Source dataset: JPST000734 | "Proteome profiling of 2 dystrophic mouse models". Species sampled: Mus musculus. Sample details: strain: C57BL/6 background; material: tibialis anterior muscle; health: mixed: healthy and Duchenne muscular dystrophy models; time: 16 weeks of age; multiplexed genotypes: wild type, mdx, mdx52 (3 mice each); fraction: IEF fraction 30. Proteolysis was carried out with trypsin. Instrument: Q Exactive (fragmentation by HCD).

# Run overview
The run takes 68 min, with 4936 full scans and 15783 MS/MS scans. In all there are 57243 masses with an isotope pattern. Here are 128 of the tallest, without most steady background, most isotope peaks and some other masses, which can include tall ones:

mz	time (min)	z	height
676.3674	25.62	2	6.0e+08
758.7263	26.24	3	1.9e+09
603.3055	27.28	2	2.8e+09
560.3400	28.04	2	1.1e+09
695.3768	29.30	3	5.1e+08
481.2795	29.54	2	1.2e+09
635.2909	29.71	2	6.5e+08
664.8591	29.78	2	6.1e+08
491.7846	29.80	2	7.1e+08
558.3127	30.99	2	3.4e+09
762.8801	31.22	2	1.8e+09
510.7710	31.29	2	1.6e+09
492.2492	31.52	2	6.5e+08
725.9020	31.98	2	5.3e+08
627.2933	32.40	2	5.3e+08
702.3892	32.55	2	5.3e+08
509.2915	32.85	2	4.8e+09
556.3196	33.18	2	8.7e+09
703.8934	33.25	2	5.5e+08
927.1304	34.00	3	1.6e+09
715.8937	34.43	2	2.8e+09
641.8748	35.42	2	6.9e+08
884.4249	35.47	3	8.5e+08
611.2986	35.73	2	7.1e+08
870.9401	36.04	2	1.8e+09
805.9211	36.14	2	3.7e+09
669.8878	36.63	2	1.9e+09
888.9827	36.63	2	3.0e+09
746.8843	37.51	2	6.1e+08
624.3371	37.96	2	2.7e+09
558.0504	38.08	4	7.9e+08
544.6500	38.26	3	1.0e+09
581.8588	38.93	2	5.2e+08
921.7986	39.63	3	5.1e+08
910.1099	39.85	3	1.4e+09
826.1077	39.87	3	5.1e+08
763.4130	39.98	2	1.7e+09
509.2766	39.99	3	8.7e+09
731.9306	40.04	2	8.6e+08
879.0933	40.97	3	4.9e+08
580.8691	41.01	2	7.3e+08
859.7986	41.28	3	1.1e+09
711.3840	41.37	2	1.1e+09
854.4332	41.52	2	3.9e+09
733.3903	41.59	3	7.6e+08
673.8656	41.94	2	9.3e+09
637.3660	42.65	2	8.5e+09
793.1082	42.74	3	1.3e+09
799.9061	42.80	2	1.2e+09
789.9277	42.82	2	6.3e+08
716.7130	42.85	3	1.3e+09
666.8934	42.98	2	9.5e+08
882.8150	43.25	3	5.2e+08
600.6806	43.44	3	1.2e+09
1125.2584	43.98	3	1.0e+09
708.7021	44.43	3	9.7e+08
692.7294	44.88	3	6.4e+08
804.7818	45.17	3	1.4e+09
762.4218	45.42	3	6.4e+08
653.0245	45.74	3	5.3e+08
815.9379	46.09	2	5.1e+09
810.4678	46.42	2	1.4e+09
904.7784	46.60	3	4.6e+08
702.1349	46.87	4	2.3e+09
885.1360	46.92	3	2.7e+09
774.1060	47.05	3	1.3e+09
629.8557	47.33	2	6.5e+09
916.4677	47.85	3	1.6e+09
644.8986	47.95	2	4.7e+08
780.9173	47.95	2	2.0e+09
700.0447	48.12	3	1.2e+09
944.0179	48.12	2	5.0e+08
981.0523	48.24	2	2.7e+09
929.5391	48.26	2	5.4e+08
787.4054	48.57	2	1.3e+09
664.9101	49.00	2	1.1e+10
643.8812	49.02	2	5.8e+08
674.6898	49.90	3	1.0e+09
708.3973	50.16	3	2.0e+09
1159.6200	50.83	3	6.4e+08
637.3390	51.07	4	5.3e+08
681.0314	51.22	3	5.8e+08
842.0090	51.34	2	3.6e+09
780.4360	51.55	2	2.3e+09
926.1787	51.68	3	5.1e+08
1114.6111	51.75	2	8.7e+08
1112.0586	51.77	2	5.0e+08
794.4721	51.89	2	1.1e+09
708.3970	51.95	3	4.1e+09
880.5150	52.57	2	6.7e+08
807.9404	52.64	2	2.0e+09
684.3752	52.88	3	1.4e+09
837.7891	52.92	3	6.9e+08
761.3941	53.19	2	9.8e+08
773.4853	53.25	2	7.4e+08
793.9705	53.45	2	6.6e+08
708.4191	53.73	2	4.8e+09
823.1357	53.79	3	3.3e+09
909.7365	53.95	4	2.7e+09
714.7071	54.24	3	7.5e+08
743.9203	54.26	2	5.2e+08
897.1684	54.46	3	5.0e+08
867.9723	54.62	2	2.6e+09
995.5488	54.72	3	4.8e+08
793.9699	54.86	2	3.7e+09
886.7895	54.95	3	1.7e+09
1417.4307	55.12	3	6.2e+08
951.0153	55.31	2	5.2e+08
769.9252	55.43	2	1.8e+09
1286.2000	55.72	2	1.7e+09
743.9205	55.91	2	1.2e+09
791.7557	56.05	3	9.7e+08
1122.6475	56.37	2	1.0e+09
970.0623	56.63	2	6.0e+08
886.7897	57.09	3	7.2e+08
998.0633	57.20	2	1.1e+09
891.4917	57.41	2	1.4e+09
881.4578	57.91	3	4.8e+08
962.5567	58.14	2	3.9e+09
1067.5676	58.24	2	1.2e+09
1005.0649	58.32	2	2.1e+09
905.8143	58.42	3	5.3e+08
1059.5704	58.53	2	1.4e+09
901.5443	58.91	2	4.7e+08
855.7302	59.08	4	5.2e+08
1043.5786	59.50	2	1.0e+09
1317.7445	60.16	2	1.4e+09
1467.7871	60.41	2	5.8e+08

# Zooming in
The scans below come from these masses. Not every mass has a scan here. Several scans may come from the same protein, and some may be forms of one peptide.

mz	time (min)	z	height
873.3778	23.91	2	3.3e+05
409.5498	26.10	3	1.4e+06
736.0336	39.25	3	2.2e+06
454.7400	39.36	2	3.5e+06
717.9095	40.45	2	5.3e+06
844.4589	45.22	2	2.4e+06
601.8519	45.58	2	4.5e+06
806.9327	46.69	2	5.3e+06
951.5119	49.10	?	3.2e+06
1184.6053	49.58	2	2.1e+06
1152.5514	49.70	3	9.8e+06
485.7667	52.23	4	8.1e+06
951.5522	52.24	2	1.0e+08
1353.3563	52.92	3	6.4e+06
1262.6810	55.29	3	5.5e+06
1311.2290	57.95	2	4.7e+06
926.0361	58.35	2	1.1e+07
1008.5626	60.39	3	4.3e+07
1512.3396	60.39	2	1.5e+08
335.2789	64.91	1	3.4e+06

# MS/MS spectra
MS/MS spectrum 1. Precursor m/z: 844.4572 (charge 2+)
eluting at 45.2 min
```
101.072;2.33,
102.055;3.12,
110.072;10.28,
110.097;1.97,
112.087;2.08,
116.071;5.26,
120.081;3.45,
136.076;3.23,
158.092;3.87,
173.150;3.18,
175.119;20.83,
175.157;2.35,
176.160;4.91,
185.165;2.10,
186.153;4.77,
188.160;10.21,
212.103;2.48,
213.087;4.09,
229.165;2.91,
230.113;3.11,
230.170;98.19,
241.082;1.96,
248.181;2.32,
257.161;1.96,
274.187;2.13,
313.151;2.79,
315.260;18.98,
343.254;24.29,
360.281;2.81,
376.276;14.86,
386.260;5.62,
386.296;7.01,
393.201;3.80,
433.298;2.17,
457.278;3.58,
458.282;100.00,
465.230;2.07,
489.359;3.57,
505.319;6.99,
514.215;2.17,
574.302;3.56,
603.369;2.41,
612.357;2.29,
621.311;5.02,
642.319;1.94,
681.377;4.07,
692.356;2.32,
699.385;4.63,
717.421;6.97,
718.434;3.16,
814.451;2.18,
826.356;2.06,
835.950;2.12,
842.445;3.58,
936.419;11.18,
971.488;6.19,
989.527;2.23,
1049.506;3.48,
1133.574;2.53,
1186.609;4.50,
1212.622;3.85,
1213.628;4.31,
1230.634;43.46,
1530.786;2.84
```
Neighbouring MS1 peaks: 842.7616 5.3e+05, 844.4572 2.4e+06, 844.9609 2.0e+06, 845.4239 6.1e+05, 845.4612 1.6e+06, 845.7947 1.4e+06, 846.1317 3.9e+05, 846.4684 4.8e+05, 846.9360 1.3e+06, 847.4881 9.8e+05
Marked peaks:
y1: 175.119
y2: 274.187
y6: 717.421
y8: 989.527
y10: 1133.574
y11: 1230.634
b1: 343.254
b2: 458.282
b4: 612.357
b5: 699.385
b6: 842.445
b7: 971.488
y1-NH3: 158.092
y2-NH3: 257.161
y11-H2O: 1212.622
b5-H2O: 681.377
a1: 315.260
a6: 814.451
parent-NH3²⁺: 835.950
internal TQ-H2O: 212.103
internal DP: 213.087
internal TQ: 230.113
internal PGSE[+14.0157]E: 514.215
immonium Q: 101.072
immonium E: 102.055
immonium R-NH3: 112.087
intact tag: 230.170
y11-H2O iso1: 1213.628
Match: [+229.1629]-LDPGSE[+14.0157]ETQTLVR
Estimated confidence: 85%
Lower-ranked matches: none found
Protein: Elongation factor 1-gamma (Eef1g, Q9D8N0)

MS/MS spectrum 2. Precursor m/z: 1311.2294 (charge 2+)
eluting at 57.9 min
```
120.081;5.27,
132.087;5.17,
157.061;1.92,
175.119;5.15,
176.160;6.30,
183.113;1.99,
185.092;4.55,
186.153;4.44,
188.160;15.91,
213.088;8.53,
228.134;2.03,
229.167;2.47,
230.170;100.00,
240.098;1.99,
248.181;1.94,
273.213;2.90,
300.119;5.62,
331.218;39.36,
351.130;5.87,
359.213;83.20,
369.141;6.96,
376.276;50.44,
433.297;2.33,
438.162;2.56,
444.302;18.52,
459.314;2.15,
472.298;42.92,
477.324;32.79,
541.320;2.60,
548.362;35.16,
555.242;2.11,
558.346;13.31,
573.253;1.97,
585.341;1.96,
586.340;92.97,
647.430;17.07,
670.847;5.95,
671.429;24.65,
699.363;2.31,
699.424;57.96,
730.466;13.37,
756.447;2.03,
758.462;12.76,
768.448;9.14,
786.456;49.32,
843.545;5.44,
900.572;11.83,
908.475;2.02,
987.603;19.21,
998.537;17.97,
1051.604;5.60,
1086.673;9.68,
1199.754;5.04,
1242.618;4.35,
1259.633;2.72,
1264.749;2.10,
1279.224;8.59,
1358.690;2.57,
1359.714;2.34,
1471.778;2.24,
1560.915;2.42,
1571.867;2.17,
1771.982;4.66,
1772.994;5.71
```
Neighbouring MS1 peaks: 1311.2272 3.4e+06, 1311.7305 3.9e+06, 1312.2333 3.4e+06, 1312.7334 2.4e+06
Marked peaks:
y1: 376.276
y2: 477.324
y3: 548.362
y4: 647.430
y8: 1051.604
b1: 359.213
b2: 472.298
b3: 586.340
b4: 699.424
b5: 786.456
b7: 998.537
b10: 1259.633
b11: 1358.690
b12: 1471.778
y2-H2O: 459.314
y5-CH4SO: 730.466
y6-CH4SO: 843.545
y7-CH4SO: 900.572
y8-CH4SO: 987.603
y9-CH4SO: 1086.673
y10-CH4SO: 1199.754
b5-H2O: 768.448
a1: 331.218
a2: 444.302
a3: 558.346
a4: 671.429
a5: 758.462
parent-CH4SO²⁺: 1279.224
internal SP: 185.092
internal PD: 213.088
internal IN: 228.134
internal SPD: 300.119
internal PDSSSV: 573.253
intact tag: 230.170
Match: [+229.1629]-EINLSPDSSSVIVSGLM[+15.9949]VATK[+229.1629]
Estimated confidence: 99%
Lower-ranked matches: none found
Protein: Fibronectin (Fn1, P11276)

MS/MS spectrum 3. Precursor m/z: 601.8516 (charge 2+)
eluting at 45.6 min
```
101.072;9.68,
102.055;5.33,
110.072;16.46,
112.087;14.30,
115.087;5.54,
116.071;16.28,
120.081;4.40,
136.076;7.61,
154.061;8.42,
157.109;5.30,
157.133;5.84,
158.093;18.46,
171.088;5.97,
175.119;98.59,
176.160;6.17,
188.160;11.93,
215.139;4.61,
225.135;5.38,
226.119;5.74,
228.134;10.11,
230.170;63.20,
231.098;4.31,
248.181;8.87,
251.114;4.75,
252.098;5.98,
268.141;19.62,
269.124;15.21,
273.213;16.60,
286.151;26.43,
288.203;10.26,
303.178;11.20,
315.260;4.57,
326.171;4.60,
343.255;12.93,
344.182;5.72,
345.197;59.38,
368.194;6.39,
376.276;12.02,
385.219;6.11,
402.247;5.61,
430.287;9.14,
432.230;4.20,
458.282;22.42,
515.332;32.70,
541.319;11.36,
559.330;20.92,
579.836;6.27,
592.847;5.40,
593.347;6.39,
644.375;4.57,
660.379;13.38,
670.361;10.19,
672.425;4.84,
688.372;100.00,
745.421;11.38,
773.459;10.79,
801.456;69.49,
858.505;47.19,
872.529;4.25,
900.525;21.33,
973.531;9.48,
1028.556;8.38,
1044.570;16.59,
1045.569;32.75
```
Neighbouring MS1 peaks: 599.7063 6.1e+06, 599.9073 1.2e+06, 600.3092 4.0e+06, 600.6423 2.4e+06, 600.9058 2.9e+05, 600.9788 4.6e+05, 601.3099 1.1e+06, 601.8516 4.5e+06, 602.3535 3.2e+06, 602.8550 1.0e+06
Marked peaks:
y1: 175.119
y2: 303.178
y3: 402.247
y4: 515.332
y5: 644.375
y6: 745.421
y7: 858.505
b1: 345.197
b2: 458.282
b3: 559.330
b4: 688.372
b5: 801.456
b6: 900.525
y1-H2O: 157.109
y1-NH3: 158.093
y2-NH3: 286.151
y3-NH3: 385.219
b3-H2O: 541.319
b4-H2O: 670.361
a2: 430.287
a4: 660.379
a5: 773.459
a6: 872.529
parent-H2O²⁺: 592.847
internal LT: 215.139
internal VQ: 228.134
internal TE: 231.098
internal LTE-H2O: 326.171
internal LTE: 344.182
immonium Q: 101.072
immonium E: 102.055
immonium R-NH3: 112.087
intact tag: 230.170
parent-H2O²⁺ iso1: 593.347
Match: [+229.1629]-DLTELVQR
Estimated confidence: 99%
Lower-ranked matches: none found
Protein: Alpha-(1,6)-fucosyltransferase (Fut8, Q9WTS2)

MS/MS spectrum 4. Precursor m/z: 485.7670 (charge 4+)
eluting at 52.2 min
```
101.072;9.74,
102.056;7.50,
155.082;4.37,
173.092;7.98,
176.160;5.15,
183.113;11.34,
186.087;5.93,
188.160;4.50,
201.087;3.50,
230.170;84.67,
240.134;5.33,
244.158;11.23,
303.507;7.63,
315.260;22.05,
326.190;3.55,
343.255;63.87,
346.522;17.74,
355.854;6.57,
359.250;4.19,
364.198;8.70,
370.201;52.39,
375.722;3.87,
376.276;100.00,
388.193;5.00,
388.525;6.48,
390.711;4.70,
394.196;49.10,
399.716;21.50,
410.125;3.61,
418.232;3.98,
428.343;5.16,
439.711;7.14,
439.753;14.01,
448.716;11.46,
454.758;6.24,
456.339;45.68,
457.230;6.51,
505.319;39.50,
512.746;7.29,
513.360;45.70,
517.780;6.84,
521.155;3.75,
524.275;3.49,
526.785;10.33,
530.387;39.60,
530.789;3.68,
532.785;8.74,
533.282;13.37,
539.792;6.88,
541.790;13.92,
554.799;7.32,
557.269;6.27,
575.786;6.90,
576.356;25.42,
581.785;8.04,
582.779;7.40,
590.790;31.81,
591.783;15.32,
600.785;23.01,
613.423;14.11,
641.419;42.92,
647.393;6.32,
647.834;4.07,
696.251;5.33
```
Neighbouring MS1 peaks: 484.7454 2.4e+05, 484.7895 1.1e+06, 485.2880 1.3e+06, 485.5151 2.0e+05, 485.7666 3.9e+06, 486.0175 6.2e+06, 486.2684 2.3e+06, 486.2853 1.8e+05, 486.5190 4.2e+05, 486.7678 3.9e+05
Marked peaks: no assignments
Match: no peptide assigned

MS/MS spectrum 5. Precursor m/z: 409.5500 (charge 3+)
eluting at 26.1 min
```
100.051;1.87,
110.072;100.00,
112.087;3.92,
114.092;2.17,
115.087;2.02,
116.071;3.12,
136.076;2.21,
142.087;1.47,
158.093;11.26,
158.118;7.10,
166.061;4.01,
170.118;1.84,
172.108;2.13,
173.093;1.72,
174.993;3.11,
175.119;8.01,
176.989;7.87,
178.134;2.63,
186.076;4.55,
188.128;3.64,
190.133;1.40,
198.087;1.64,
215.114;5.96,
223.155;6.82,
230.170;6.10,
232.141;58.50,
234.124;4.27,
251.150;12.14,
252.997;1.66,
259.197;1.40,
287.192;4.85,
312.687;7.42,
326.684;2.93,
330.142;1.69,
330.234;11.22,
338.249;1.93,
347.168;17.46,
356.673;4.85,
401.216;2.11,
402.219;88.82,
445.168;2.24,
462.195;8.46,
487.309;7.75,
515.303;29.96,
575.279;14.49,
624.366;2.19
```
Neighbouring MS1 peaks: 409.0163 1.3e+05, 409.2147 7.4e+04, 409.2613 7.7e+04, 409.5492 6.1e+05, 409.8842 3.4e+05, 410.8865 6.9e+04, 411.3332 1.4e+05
Marked peaks:
y1: 175.119
y2: 232.141
y3: 347.168
y4: 462.195
y5: 575.279
y6²⁺: 356.673
b1: 287.192
b2: 402.219
b3: 515.303
b4²⁺: 326.684
y1-NH3: 158.093
y2-NH3: 215.114
y3-NH3: 330.142
y4-NH3: 445.168
a1: 259.197
a3: 487.309
internal LH-CO: 223.155
internal LH: 251.150
immonium H: 110.072
immonium R-NH3: 112.087
intact tag: 230.170
Match: [+229.1629]-GDLHLDDGR
Estimated confidence: 99%
Lower-ranked matches: none found
Protein: High affinity 3',5'-cyclic-AMP phosphodiesterase 7A (Pde7a, P70453)

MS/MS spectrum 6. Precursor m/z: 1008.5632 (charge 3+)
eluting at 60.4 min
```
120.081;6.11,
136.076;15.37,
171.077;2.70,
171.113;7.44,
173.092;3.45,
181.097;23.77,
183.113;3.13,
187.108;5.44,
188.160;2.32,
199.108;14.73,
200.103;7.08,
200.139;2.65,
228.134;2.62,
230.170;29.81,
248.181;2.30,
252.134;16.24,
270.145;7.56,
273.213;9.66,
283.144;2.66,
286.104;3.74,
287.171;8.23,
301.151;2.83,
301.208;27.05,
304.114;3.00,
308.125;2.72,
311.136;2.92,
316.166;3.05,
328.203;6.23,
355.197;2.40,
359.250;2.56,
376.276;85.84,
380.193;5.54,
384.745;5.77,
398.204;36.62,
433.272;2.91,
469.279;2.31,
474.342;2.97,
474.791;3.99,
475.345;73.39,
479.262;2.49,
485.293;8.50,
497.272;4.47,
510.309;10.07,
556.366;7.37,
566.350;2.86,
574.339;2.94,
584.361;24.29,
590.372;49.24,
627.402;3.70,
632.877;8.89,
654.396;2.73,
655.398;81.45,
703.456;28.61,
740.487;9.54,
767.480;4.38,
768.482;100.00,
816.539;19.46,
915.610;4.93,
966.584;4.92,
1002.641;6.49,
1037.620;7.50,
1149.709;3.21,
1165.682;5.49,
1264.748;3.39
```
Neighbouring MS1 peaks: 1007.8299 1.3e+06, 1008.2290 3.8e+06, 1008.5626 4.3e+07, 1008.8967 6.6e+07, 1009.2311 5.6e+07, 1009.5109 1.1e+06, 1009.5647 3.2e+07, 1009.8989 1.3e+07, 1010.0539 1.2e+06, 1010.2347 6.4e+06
Marked peaks:
y1: 376.276
y2: 475.345
y3: 590.372
y4: 703.456
y5: 816.539
y6: 915.610
y7: 1002.641
y8: 1149.709
b1: 301.208
b3: 485.293
b4: 584.361
b5: 655.398
b6: 768.482
b8: 966.584
b9: 1037.620
b10: 1165.682
b11: 1264.748
y1-NH3: 359.250
b4-H2O: 566.350
a1: 273.213
a4: 556.366
a5: 627.402
a6: 740.487
internal VA: 171.113
internal TA: 173.092
internal PT-H2O: 181.097
internal SV: 187.108
internal PT: 199.108
internal AQ: 200.103
internal QV-CO: 200.139
internal QV: 228.134
internal PTA-H2O: 252.134
internal PTA: 270.145
internal STD-H2O: 286.104
internal TAQ: 301.151
internal STD: 304.114
internal SGY: 308.125
internal PSVA: 355.197
internal PTAQ: 398.204
internal PTAQV: 497.272
immonium F: 120.081
immonium Y: 136.076
intact tag: 230.170
Match: [+229.1629]-APSVALPTAQVSTDSGYFSVLLDVK[+229.1629]
Estimated confidence: 99%
Lower-ranked matches: none found
Protein: Heat shock protein beta-6 (Hspb6, Q5EBG6)

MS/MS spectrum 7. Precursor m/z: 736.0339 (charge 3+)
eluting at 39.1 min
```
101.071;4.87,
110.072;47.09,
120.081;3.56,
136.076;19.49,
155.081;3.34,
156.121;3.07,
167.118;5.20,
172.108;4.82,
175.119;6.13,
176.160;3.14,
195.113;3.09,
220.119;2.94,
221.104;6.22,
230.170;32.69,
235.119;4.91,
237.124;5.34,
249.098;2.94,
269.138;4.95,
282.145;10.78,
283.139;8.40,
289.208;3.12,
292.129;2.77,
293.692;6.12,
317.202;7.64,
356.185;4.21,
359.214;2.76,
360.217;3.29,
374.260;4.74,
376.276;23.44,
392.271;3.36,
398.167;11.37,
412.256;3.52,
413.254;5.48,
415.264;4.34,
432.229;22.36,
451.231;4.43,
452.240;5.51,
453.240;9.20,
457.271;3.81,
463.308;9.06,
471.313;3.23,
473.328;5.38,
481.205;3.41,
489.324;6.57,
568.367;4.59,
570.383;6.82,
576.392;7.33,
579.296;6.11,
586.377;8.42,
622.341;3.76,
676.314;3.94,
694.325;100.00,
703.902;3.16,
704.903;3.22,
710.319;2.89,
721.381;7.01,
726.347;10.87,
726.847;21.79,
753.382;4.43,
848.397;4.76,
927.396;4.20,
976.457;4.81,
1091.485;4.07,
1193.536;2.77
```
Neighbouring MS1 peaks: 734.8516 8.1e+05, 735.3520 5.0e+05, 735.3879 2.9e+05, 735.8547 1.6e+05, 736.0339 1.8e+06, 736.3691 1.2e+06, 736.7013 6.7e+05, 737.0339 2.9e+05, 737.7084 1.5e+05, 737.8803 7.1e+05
Marked peaks:
y1: 376.276
y2: 489.324
y3: 586.377
y3²⁺: 293.692
b1: 317.202
b2: 432.229
b3: 579.296
b4: 694.325
b6: 848.397
b7: 976.457
b8: 1091.485
y2-H2O: 471.313
y3-H2O: 568.367
b4-H2O: 676.314
a1: 289.208
internal PG: 155.081
internal HP: 235.119
internal PGQ: 283.139
internal YQ: 292.129
internal DPGQ: 398.167
immonium Q: 101.071
immonium H: 110.072
immonium F: 120.081
immonium Y: 136.076
intact tag: 230.170
Match: [+229.1629]-SDFDPGQDTYQHPP[+15.9949]K[+229.1629]
Estimated confidence: 65%
Lower-ranked matches: [+229.1629]-SDFDPGQDTYQHP[+15.9949]PK[+229.1629] (10%)
The site of the modification is ambiguous.
Protein: Aconitate hydratase, mitochondrial (Aco2, Q99KI0), if the peptide is right

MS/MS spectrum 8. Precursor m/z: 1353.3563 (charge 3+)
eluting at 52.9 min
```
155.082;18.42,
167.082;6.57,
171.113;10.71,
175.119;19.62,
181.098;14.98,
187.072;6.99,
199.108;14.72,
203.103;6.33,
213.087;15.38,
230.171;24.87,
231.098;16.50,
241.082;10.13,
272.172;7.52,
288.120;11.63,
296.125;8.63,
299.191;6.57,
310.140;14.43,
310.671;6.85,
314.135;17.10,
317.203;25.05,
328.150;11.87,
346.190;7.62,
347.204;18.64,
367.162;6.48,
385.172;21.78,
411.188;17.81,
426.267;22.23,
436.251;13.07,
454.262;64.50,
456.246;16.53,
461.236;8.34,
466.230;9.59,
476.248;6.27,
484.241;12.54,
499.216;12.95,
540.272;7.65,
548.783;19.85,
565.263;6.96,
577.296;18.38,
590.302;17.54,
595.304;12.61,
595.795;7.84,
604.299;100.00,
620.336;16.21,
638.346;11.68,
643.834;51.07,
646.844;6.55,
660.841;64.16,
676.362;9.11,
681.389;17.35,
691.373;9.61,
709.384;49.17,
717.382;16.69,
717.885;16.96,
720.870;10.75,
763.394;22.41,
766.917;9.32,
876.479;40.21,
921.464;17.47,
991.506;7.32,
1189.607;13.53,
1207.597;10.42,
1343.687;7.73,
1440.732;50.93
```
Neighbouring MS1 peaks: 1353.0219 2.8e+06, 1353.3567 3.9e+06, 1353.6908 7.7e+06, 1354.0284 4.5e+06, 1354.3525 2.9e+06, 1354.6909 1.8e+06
Marked peaks:
y1: 175.119
y6: 604.299
y12: 1189.607
y12²⁺: 595.304
y13²⁺: 643.834
y14: 1343.687
y15: 1440.732
y15²⁺: 720.870
b5: 876.479
intact tag: 230.171
Match: [+229.1629]-PETRYMSLAIC[+57.0215]ELDNDRPGLGPGPLVAAAC[+57.0215]SDGAVR
Estimated confidence: 45%
Lower-ranked matches: none found
Protein: tRNA (34-2'-O)-methyltransferase regulator WDR6 (Wdr6, Q99ME2), if the peptide is right

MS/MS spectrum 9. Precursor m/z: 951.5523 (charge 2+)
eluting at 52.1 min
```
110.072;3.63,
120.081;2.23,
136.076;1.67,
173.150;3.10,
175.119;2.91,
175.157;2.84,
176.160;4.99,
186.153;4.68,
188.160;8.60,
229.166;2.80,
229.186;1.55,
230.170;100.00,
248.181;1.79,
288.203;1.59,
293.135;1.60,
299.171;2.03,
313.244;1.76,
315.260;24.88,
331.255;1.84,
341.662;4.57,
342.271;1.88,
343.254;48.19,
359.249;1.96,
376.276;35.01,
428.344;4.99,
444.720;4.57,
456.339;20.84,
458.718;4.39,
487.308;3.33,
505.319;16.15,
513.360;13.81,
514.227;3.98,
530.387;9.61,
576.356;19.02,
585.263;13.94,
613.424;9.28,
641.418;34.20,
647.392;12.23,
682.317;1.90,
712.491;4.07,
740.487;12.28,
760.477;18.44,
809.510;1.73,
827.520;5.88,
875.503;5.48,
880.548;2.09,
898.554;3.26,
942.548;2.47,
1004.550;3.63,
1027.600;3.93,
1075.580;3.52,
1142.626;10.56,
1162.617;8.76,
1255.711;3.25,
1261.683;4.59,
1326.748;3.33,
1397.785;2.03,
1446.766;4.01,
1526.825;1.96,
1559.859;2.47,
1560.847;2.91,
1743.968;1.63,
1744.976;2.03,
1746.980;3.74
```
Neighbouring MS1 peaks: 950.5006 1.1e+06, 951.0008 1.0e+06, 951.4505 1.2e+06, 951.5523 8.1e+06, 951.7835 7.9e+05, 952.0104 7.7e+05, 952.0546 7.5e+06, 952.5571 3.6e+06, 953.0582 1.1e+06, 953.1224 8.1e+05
Marked peaks:
y1: 376.276
y2: 505.319
y3: 576.356
y4: 647.392
y5: 760.477
y6: 875.503
y7: 1004.550
y8: 1075.580
y9: 1162.617
y10: 1261.683
y12: 1446.766
y13: 1559.859
b1: 343.254
b2: 456.339
b3: 513.360
b4: 641.418
b5: 740.487
b6: 827.520
b7: 898.554
b8: 1027.600
b9: 1142.626
b10: 1255.711
b11: 1326.748
b12: 1397.785
b13: 1526.825
y1-NH3: 359.249
y2-H2O: 487.308
b6-H2O: 809.510
b7-H2O: 880.548
a1: 315.260
a2: 428.344
a4: 613.424
a5: 712.491
parent-H2O²⁺: 942.548
internal LGQ: 299.171
intact tag: 230.170
Match: [+229.1629]-LLGQVSAEDLAAEK[+229.1629]
Estimated confidence: 99%
Lower-ranked matches: none found
Protein: Biliverdin reductase A (Blvra, Q9CY64)

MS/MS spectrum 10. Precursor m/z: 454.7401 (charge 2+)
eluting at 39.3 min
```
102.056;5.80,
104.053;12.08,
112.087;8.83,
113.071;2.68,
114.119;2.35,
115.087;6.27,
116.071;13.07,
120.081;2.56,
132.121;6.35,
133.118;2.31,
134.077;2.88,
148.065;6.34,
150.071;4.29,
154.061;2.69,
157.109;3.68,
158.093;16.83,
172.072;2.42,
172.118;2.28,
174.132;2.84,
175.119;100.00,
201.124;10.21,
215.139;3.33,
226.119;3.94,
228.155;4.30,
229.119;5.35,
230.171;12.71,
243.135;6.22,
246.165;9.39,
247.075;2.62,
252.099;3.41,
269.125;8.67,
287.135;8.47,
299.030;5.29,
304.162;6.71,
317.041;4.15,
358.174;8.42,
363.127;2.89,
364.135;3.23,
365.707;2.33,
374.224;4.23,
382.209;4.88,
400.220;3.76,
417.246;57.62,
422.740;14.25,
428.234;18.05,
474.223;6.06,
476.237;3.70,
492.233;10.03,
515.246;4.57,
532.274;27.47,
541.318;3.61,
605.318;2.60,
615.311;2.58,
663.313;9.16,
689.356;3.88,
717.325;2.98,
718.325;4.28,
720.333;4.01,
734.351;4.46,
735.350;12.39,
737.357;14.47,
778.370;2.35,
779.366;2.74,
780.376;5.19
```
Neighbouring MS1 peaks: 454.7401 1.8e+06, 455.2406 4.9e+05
Marked peaks: no assignments
Match: unknown

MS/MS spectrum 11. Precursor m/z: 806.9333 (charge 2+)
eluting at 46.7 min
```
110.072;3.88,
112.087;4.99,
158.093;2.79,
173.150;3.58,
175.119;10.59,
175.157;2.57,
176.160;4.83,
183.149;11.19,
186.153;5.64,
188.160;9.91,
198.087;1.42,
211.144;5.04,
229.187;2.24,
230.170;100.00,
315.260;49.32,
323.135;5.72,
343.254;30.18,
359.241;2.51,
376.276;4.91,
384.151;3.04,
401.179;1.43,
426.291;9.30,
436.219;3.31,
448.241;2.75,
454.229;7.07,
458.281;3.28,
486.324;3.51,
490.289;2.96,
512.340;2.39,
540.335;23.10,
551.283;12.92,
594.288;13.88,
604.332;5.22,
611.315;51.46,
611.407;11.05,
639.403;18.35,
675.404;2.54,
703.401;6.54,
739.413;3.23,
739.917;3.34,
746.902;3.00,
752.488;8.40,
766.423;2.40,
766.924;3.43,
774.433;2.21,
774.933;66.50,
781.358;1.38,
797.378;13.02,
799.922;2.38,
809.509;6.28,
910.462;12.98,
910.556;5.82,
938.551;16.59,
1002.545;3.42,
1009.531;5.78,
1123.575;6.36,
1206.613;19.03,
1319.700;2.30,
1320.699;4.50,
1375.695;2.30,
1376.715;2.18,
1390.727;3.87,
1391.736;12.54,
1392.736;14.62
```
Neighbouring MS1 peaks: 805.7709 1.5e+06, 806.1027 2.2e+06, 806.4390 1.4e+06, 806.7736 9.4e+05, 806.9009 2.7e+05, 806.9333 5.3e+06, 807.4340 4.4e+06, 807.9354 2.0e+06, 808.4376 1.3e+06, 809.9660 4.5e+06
Marked peaks:
y1: 175.119
y3: 401.179
y5: 611.315
y7: 797.378
y8: 910.462
y9: 1009.531
y10: 1123.575
b1: 343.254
b2: 490.289
b3: 604.332
b4: 703.401
b7: 1002.545
y1-NH3: 158.093
y3-NH3: 384.151
y5-NH3: 594.288
y11-CH4SO: 1206.613
b2-CH4SO: 426.291
b3-CH4SO: 540.335
b4-CH4SO: 639.403
b5-CH4SO: 752.488
b6-CH4SO: 809.509
b7-CH4SO: 938.551
a1: 315.260
a4: 675.404
parent-CH4SO²⁺: 774.933
immonium R-NH3: 112.087
intact tag: 230.170
Match: [+229.1629]-IM[+15.9949]NVIGEPID[-18.0106]ER
Estimated confidence: 80%
Lower-ranked matches: [+229.1629]-IM[+15.9949]NVIGEPIDE[-18.0106]R (10%)
The site of the modification is ambiguous.
Protein: ATP synthase F(1) complex catalytic subunit beta, mitochondrial (Atp5f1b, P56480)

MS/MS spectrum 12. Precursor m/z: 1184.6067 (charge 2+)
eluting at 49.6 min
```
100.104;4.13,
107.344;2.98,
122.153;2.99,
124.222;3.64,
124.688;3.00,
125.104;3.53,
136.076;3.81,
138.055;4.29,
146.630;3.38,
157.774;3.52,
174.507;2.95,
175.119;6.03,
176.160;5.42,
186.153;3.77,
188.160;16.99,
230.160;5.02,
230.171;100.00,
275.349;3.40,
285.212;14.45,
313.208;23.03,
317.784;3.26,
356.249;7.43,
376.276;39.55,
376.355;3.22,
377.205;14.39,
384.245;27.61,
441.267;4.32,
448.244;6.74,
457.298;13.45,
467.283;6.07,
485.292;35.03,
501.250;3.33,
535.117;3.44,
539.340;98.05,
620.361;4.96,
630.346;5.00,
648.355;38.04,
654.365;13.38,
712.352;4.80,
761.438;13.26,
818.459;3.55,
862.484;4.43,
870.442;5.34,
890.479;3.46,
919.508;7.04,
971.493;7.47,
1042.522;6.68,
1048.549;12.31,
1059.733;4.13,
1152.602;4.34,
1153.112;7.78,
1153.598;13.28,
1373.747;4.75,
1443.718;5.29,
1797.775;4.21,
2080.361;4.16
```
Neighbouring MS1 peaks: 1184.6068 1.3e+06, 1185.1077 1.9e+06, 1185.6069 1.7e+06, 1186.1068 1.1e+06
Marked peaks:
y1: 376.276
y2: 539.340
y3: 654.365
y5: 870.442
y6: 971.493
y7: 1042.522
b1: 377.205
b2: 448.244
b4: 712.352
b2-CH4SO: 384.245
b3-CH4SO: 485.292
b4-CH4SO: 648.355
b5-CH4SO: 761.438
b6-CH4SO: 862.484
b7-CH4SO: 919.508
b8-CH4SO: 1048.549
parent-CH4SO²⁺: 1152.602
immonium Y: 136.076
intact tag: 230.171
parent-CH4SO²⁺ iso1: 1153.112
Match: [+229.1629]-M[+15.9949]ATYLTGELTATSEDYK[+229.1629]
Estimated confidence: 99%
Lower-ranked matches: none found
Protein: Biogenesis of lysosome-related organelles complex 1 subunit 2 (Bloc1s2, Q9CWG9)

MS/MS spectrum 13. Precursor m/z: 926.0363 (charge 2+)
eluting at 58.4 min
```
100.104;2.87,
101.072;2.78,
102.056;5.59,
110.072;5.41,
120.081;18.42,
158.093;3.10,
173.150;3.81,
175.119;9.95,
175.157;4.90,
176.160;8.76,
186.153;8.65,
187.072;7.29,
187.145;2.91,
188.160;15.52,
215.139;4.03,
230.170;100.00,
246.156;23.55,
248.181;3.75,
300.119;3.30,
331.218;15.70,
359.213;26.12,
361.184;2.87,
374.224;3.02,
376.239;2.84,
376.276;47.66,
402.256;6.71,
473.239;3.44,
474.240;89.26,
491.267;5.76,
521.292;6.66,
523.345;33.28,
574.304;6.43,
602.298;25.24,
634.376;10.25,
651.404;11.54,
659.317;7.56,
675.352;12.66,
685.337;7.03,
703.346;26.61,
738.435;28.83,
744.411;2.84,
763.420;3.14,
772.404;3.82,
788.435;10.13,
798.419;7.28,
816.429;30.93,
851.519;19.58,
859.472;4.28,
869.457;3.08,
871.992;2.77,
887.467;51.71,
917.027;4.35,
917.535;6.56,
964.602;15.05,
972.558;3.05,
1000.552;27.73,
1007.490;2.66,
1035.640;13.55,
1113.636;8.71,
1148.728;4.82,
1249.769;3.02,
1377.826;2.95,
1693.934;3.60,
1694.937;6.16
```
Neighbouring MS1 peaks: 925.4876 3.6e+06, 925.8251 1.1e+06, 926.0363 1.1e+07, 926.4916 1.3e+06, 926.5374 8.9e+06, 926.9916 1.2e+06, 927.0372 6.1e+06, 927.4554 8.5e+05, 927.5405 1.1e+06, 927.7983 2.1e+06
Marked peaks:
y1: 376.276
y2: 523.345
y3: 651.404
y4: 738.435
y5: 851.519
y6: 964.602
y7: 1035.640
y8: 1148.728
y9: 1249.769
y10: 1377.826
b1: 359.213
b2: 474.240
b3: 602.298
b4: 703.346
b5: 816.429
b6: 887.467
b7: 1000.552
b8: 1113.636
y3-NH3: 634.376
b4-H2O: 685.337
b5-H2O: 798.419
b6-H2O: 869.457
a1: 331.218
a3: 574.304
a4: 675.352
a5: 788.435
a6: 859.472
a7: 972.558
parent-H2O²⁺: 917.027
internal TL-CO: 187.145
internal TL: 215.139
immonium Q: 101.072
immonium E: 102.056
immonium F: 120.081
intact tag: 230.170
parent-H2O²⁺ iso1: 917.535
Match: [+229.1629]-EDQTLALLSQFK[+229.1629]
Estimated confidence: 99%
Lower-ranked matches: none found
Protein: Spliceosome-associated protein CWC27 homolog (Cwc27, Q3TKY6)

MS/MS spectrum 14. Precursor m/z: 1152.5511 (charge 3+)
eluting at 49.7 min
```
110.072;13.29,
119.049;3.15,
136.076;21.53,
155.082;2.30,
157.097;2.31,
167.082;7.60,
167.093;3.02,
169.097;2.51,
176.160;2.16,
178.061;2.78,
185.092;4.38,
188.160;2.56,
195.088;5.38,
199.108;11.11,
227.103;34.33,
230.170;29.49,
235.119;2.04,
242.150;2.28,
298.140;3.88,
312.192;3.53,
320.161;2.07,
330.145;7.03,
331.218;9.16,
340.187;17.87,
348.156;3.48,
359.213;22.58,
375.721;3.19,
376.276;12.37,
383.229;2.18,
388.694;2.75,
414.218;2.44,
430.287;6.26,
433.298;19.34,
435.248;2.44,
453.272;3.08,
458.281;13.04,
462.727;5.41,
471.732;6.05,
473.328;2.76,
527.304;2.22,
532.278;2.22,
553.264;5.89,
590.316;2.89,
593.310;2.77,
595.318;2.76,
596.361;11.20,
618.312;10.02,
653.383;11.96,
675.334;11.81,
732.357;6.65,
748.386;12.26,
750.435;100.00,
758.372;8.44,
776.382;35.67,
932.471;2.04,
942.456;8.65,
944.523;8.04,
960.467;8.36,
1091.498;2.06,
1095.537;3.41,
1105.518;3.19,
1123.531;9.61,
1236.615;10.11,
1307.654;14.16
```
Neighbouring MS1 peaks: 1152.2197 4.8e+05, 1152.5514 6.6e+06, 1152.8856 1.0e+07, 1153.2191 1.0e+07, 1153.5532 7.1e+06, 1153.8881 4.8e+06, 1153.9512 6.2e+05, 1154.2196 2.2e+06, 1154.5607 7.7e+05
Marked peaks:
y1: 376.276
y2: 433.298
y3: 596.361
y4: 653.383
y5: 750.435
y5²⁺: 375.721
y7: 944.523
b1: 359.213
b2: 458.281
b3: 618.312
b4: 675.334
b5: 776.382
b7: 960.467
b8: 1123.531
b9: 1236.615
b10: 1307.654
b5-H2O: 758.372
b7-H2O: 942.456
b8-H2O: 1105.518
a1: 331.218
a2: 430.287
a3: 590.316
a5: 748.386
a7: 932.471
a8: 1095.537
internal PG: 155.082
internal PS-CO: 157.097
internal PS-H2O: 167.082
internal GH-CO: 167.093
internal AP: 169.097
internal PS: 185.092
internal GH: 195.088
internal TP: 199.108
internal PE: 227.103
internal HP: 235.119
internal IQ: 242.150
internal APE: 298.140
internal PSY-H2O: 330.145
internal PEI: 340.187
internal PSY: 348.156
internal PEII: 453.272
internal PSYLA: 532.278
immonium H: 110.072
immonium Y: 136.076
intact tag: 230.170
Match: [+229.1629]-EVC[+57.0215]GTPSYLAPEIIQC[+57.0215]SM[+15.9949]DDGHPGYGK[+229.1629]
Estimated confidence: 99%
Lower-ranked matches: none found
Protein: Phosphorylase b kinase gamma catalytic chain, skeletal muscle/heart isoform (Phkg1, P07934)

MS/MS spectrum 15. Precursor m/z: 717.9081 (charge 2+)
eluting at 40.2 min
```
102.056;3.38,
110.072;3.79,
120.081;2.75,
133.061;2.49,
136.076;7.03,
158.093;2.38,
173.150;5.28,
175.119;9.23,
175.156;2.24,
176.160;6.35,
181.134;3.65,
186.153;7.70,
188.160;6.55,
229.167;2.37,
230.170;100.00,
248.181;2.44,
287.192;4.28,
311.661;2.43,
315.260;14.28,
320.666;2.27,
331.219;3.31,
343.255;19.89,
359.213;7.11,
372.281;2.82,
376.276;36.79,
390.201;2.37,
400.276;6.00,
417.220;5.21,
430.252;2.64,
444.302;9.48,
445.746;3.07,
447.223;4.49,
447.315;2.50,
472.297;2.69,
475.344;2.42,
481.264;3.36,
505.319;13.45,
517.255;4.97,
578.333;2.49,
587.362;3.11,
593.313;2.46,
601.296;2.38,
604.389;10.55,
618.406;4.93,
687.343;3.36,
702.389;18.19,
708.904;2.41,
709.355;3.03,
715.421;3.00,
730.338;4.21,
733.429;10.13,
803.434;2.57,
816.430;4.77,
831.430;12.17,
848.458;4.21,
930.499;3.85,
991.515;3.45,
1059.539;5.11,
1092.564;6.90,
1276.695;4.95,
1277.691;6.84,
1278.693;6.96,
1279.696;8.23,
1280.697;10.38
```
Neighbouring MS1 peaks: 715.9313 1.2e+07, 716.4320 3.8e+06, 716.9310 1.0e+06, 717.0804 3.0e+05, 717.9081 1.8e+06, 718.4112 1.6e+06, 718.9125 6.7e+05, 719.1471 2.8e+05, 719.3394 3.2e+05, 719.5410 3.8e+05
Marked peaks:
y1: 376.276
y2: 505.319
y3: 604.389
y4: 733.429
y5: 848.458
y6: 991.515
y7: 1092.564
b1: 343.255
b2: 444.302
b3: 587.362
b4: 702.389
b5: 831.430
b6: 930.499
b7: 1059.539
y4-H2O: 715.421
a1: 315.260
a5: 803.434
parent-H2O²⁺: 708.904
immonium E: 102.056
intact tag: 230.170
Match: [+229.1629]-LTE[+14.0157]DEVEK[+229.1629]
Estimated confidence: 90%
Lower-ranked matches: none found
Protein: Myosin light chain 3 (Myl3, P09542)

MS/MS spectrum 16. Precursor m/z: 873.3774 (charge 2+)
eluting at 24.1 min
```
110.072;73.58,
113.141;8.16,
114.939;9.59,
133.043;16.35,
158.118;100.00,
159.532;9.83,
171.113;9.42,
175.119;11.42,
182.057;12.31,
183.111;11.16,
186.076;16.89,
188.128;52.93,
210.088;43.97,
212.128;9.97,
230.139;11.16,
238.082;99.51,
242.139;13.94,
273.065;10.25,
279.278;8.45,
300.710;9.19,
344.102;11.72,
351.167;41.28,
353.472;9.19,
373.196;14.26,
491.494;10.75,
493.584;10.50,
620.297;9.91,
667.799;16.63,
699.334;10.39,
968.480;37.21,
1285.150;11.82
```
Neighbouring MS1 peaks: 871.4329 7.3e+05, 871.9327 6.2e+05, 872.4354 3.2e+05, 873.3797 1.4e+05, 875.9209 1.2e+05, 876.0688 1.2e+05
Marked peaks: no assignments
Match: unknown

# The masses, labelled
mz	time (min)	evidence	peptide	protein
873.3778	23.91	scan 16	not assigned	-
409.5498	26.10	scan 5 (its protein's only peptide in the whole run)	[+229.1629]-GDLHLDDGR	Pde7a (rests on one peptide)
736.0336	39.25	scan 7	[+229.1629]-SDFDPGQDTYQHPP[+15.9949]K[+229.1629] (uncertain)	Aco2, if the peptide is right
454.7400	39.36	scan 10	not assigned	-
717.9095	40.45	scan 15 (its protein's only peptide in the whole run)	[+229.1629]-LTE[+14.0157]DEVEK[+229.1629]	Myl3 (rests on one peptide)
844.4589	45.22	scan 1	[+229.1629]-LDPGSE[+14.0157]ETQTLVR	Eef1g
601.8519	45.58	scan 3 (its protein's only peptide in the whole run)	[+229.1629]-DLTELVQR	Fut8 (rests on one peptide)
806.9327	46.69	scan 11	[+229.1629]-IM[+15.9949]NVIGEPID[-18.0106]ER (site uncertain)	Atp5f1b
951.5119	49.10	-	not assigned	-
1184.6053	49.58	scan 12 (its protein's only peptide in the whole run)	[+229.1629]-M[+15.9949]ATYLTGELTATSEDYK[+229.1629]	Bloc1s2 (rests on one peptide)
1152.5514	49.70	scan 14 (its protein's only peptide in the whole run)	[+229.1629]-EVC[+57.0215]GTPSYLAPEIIQC[+57.0215]SM[+15.9949]DDGHPGYGK[+229.1629]	Phkg1 (rests on one peptide)
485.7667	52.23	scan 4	not assigned	-
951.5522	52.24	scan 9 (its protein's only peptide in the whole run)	[+229.1629]-LLGQVSAEDLAAEK[+229.1629]	Blvra (rests on one peptide)
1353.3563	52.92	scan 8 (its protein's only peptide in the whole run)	[+229.1629]-PETRYMSLAIC[+57.0215]ELDNDRPGLGPGPLVAAAC[+57.0215]SDGAVR (only a guess)	Wdr6, if the peptide is right (rests on one peptide)
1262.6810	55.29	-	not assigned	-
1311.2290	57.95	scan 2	[+229.1629]-EINLSPDSSSVIVSGLM[+15.9949]VATK[+229.1629]	Fn1
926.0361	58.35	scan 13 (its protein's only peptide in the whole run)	[+229.1629]-EDQTLALLSQFK[+229.1629]	Cwc27 (rests on one peptide)
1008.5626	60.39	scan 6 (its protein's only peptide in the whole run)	[+229.1629]-APSVALPTAQVSTDSGYFSVLLDVK[+229.1629]	Hspb6 (rests on one peptide)
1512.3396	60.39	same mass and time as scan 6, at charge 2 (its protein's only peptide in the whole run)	[+229.1629]-APSVALPTAQVSTDSGYFSVLLDVK[+229.1629]	Hspb6 (rests on one peptide)
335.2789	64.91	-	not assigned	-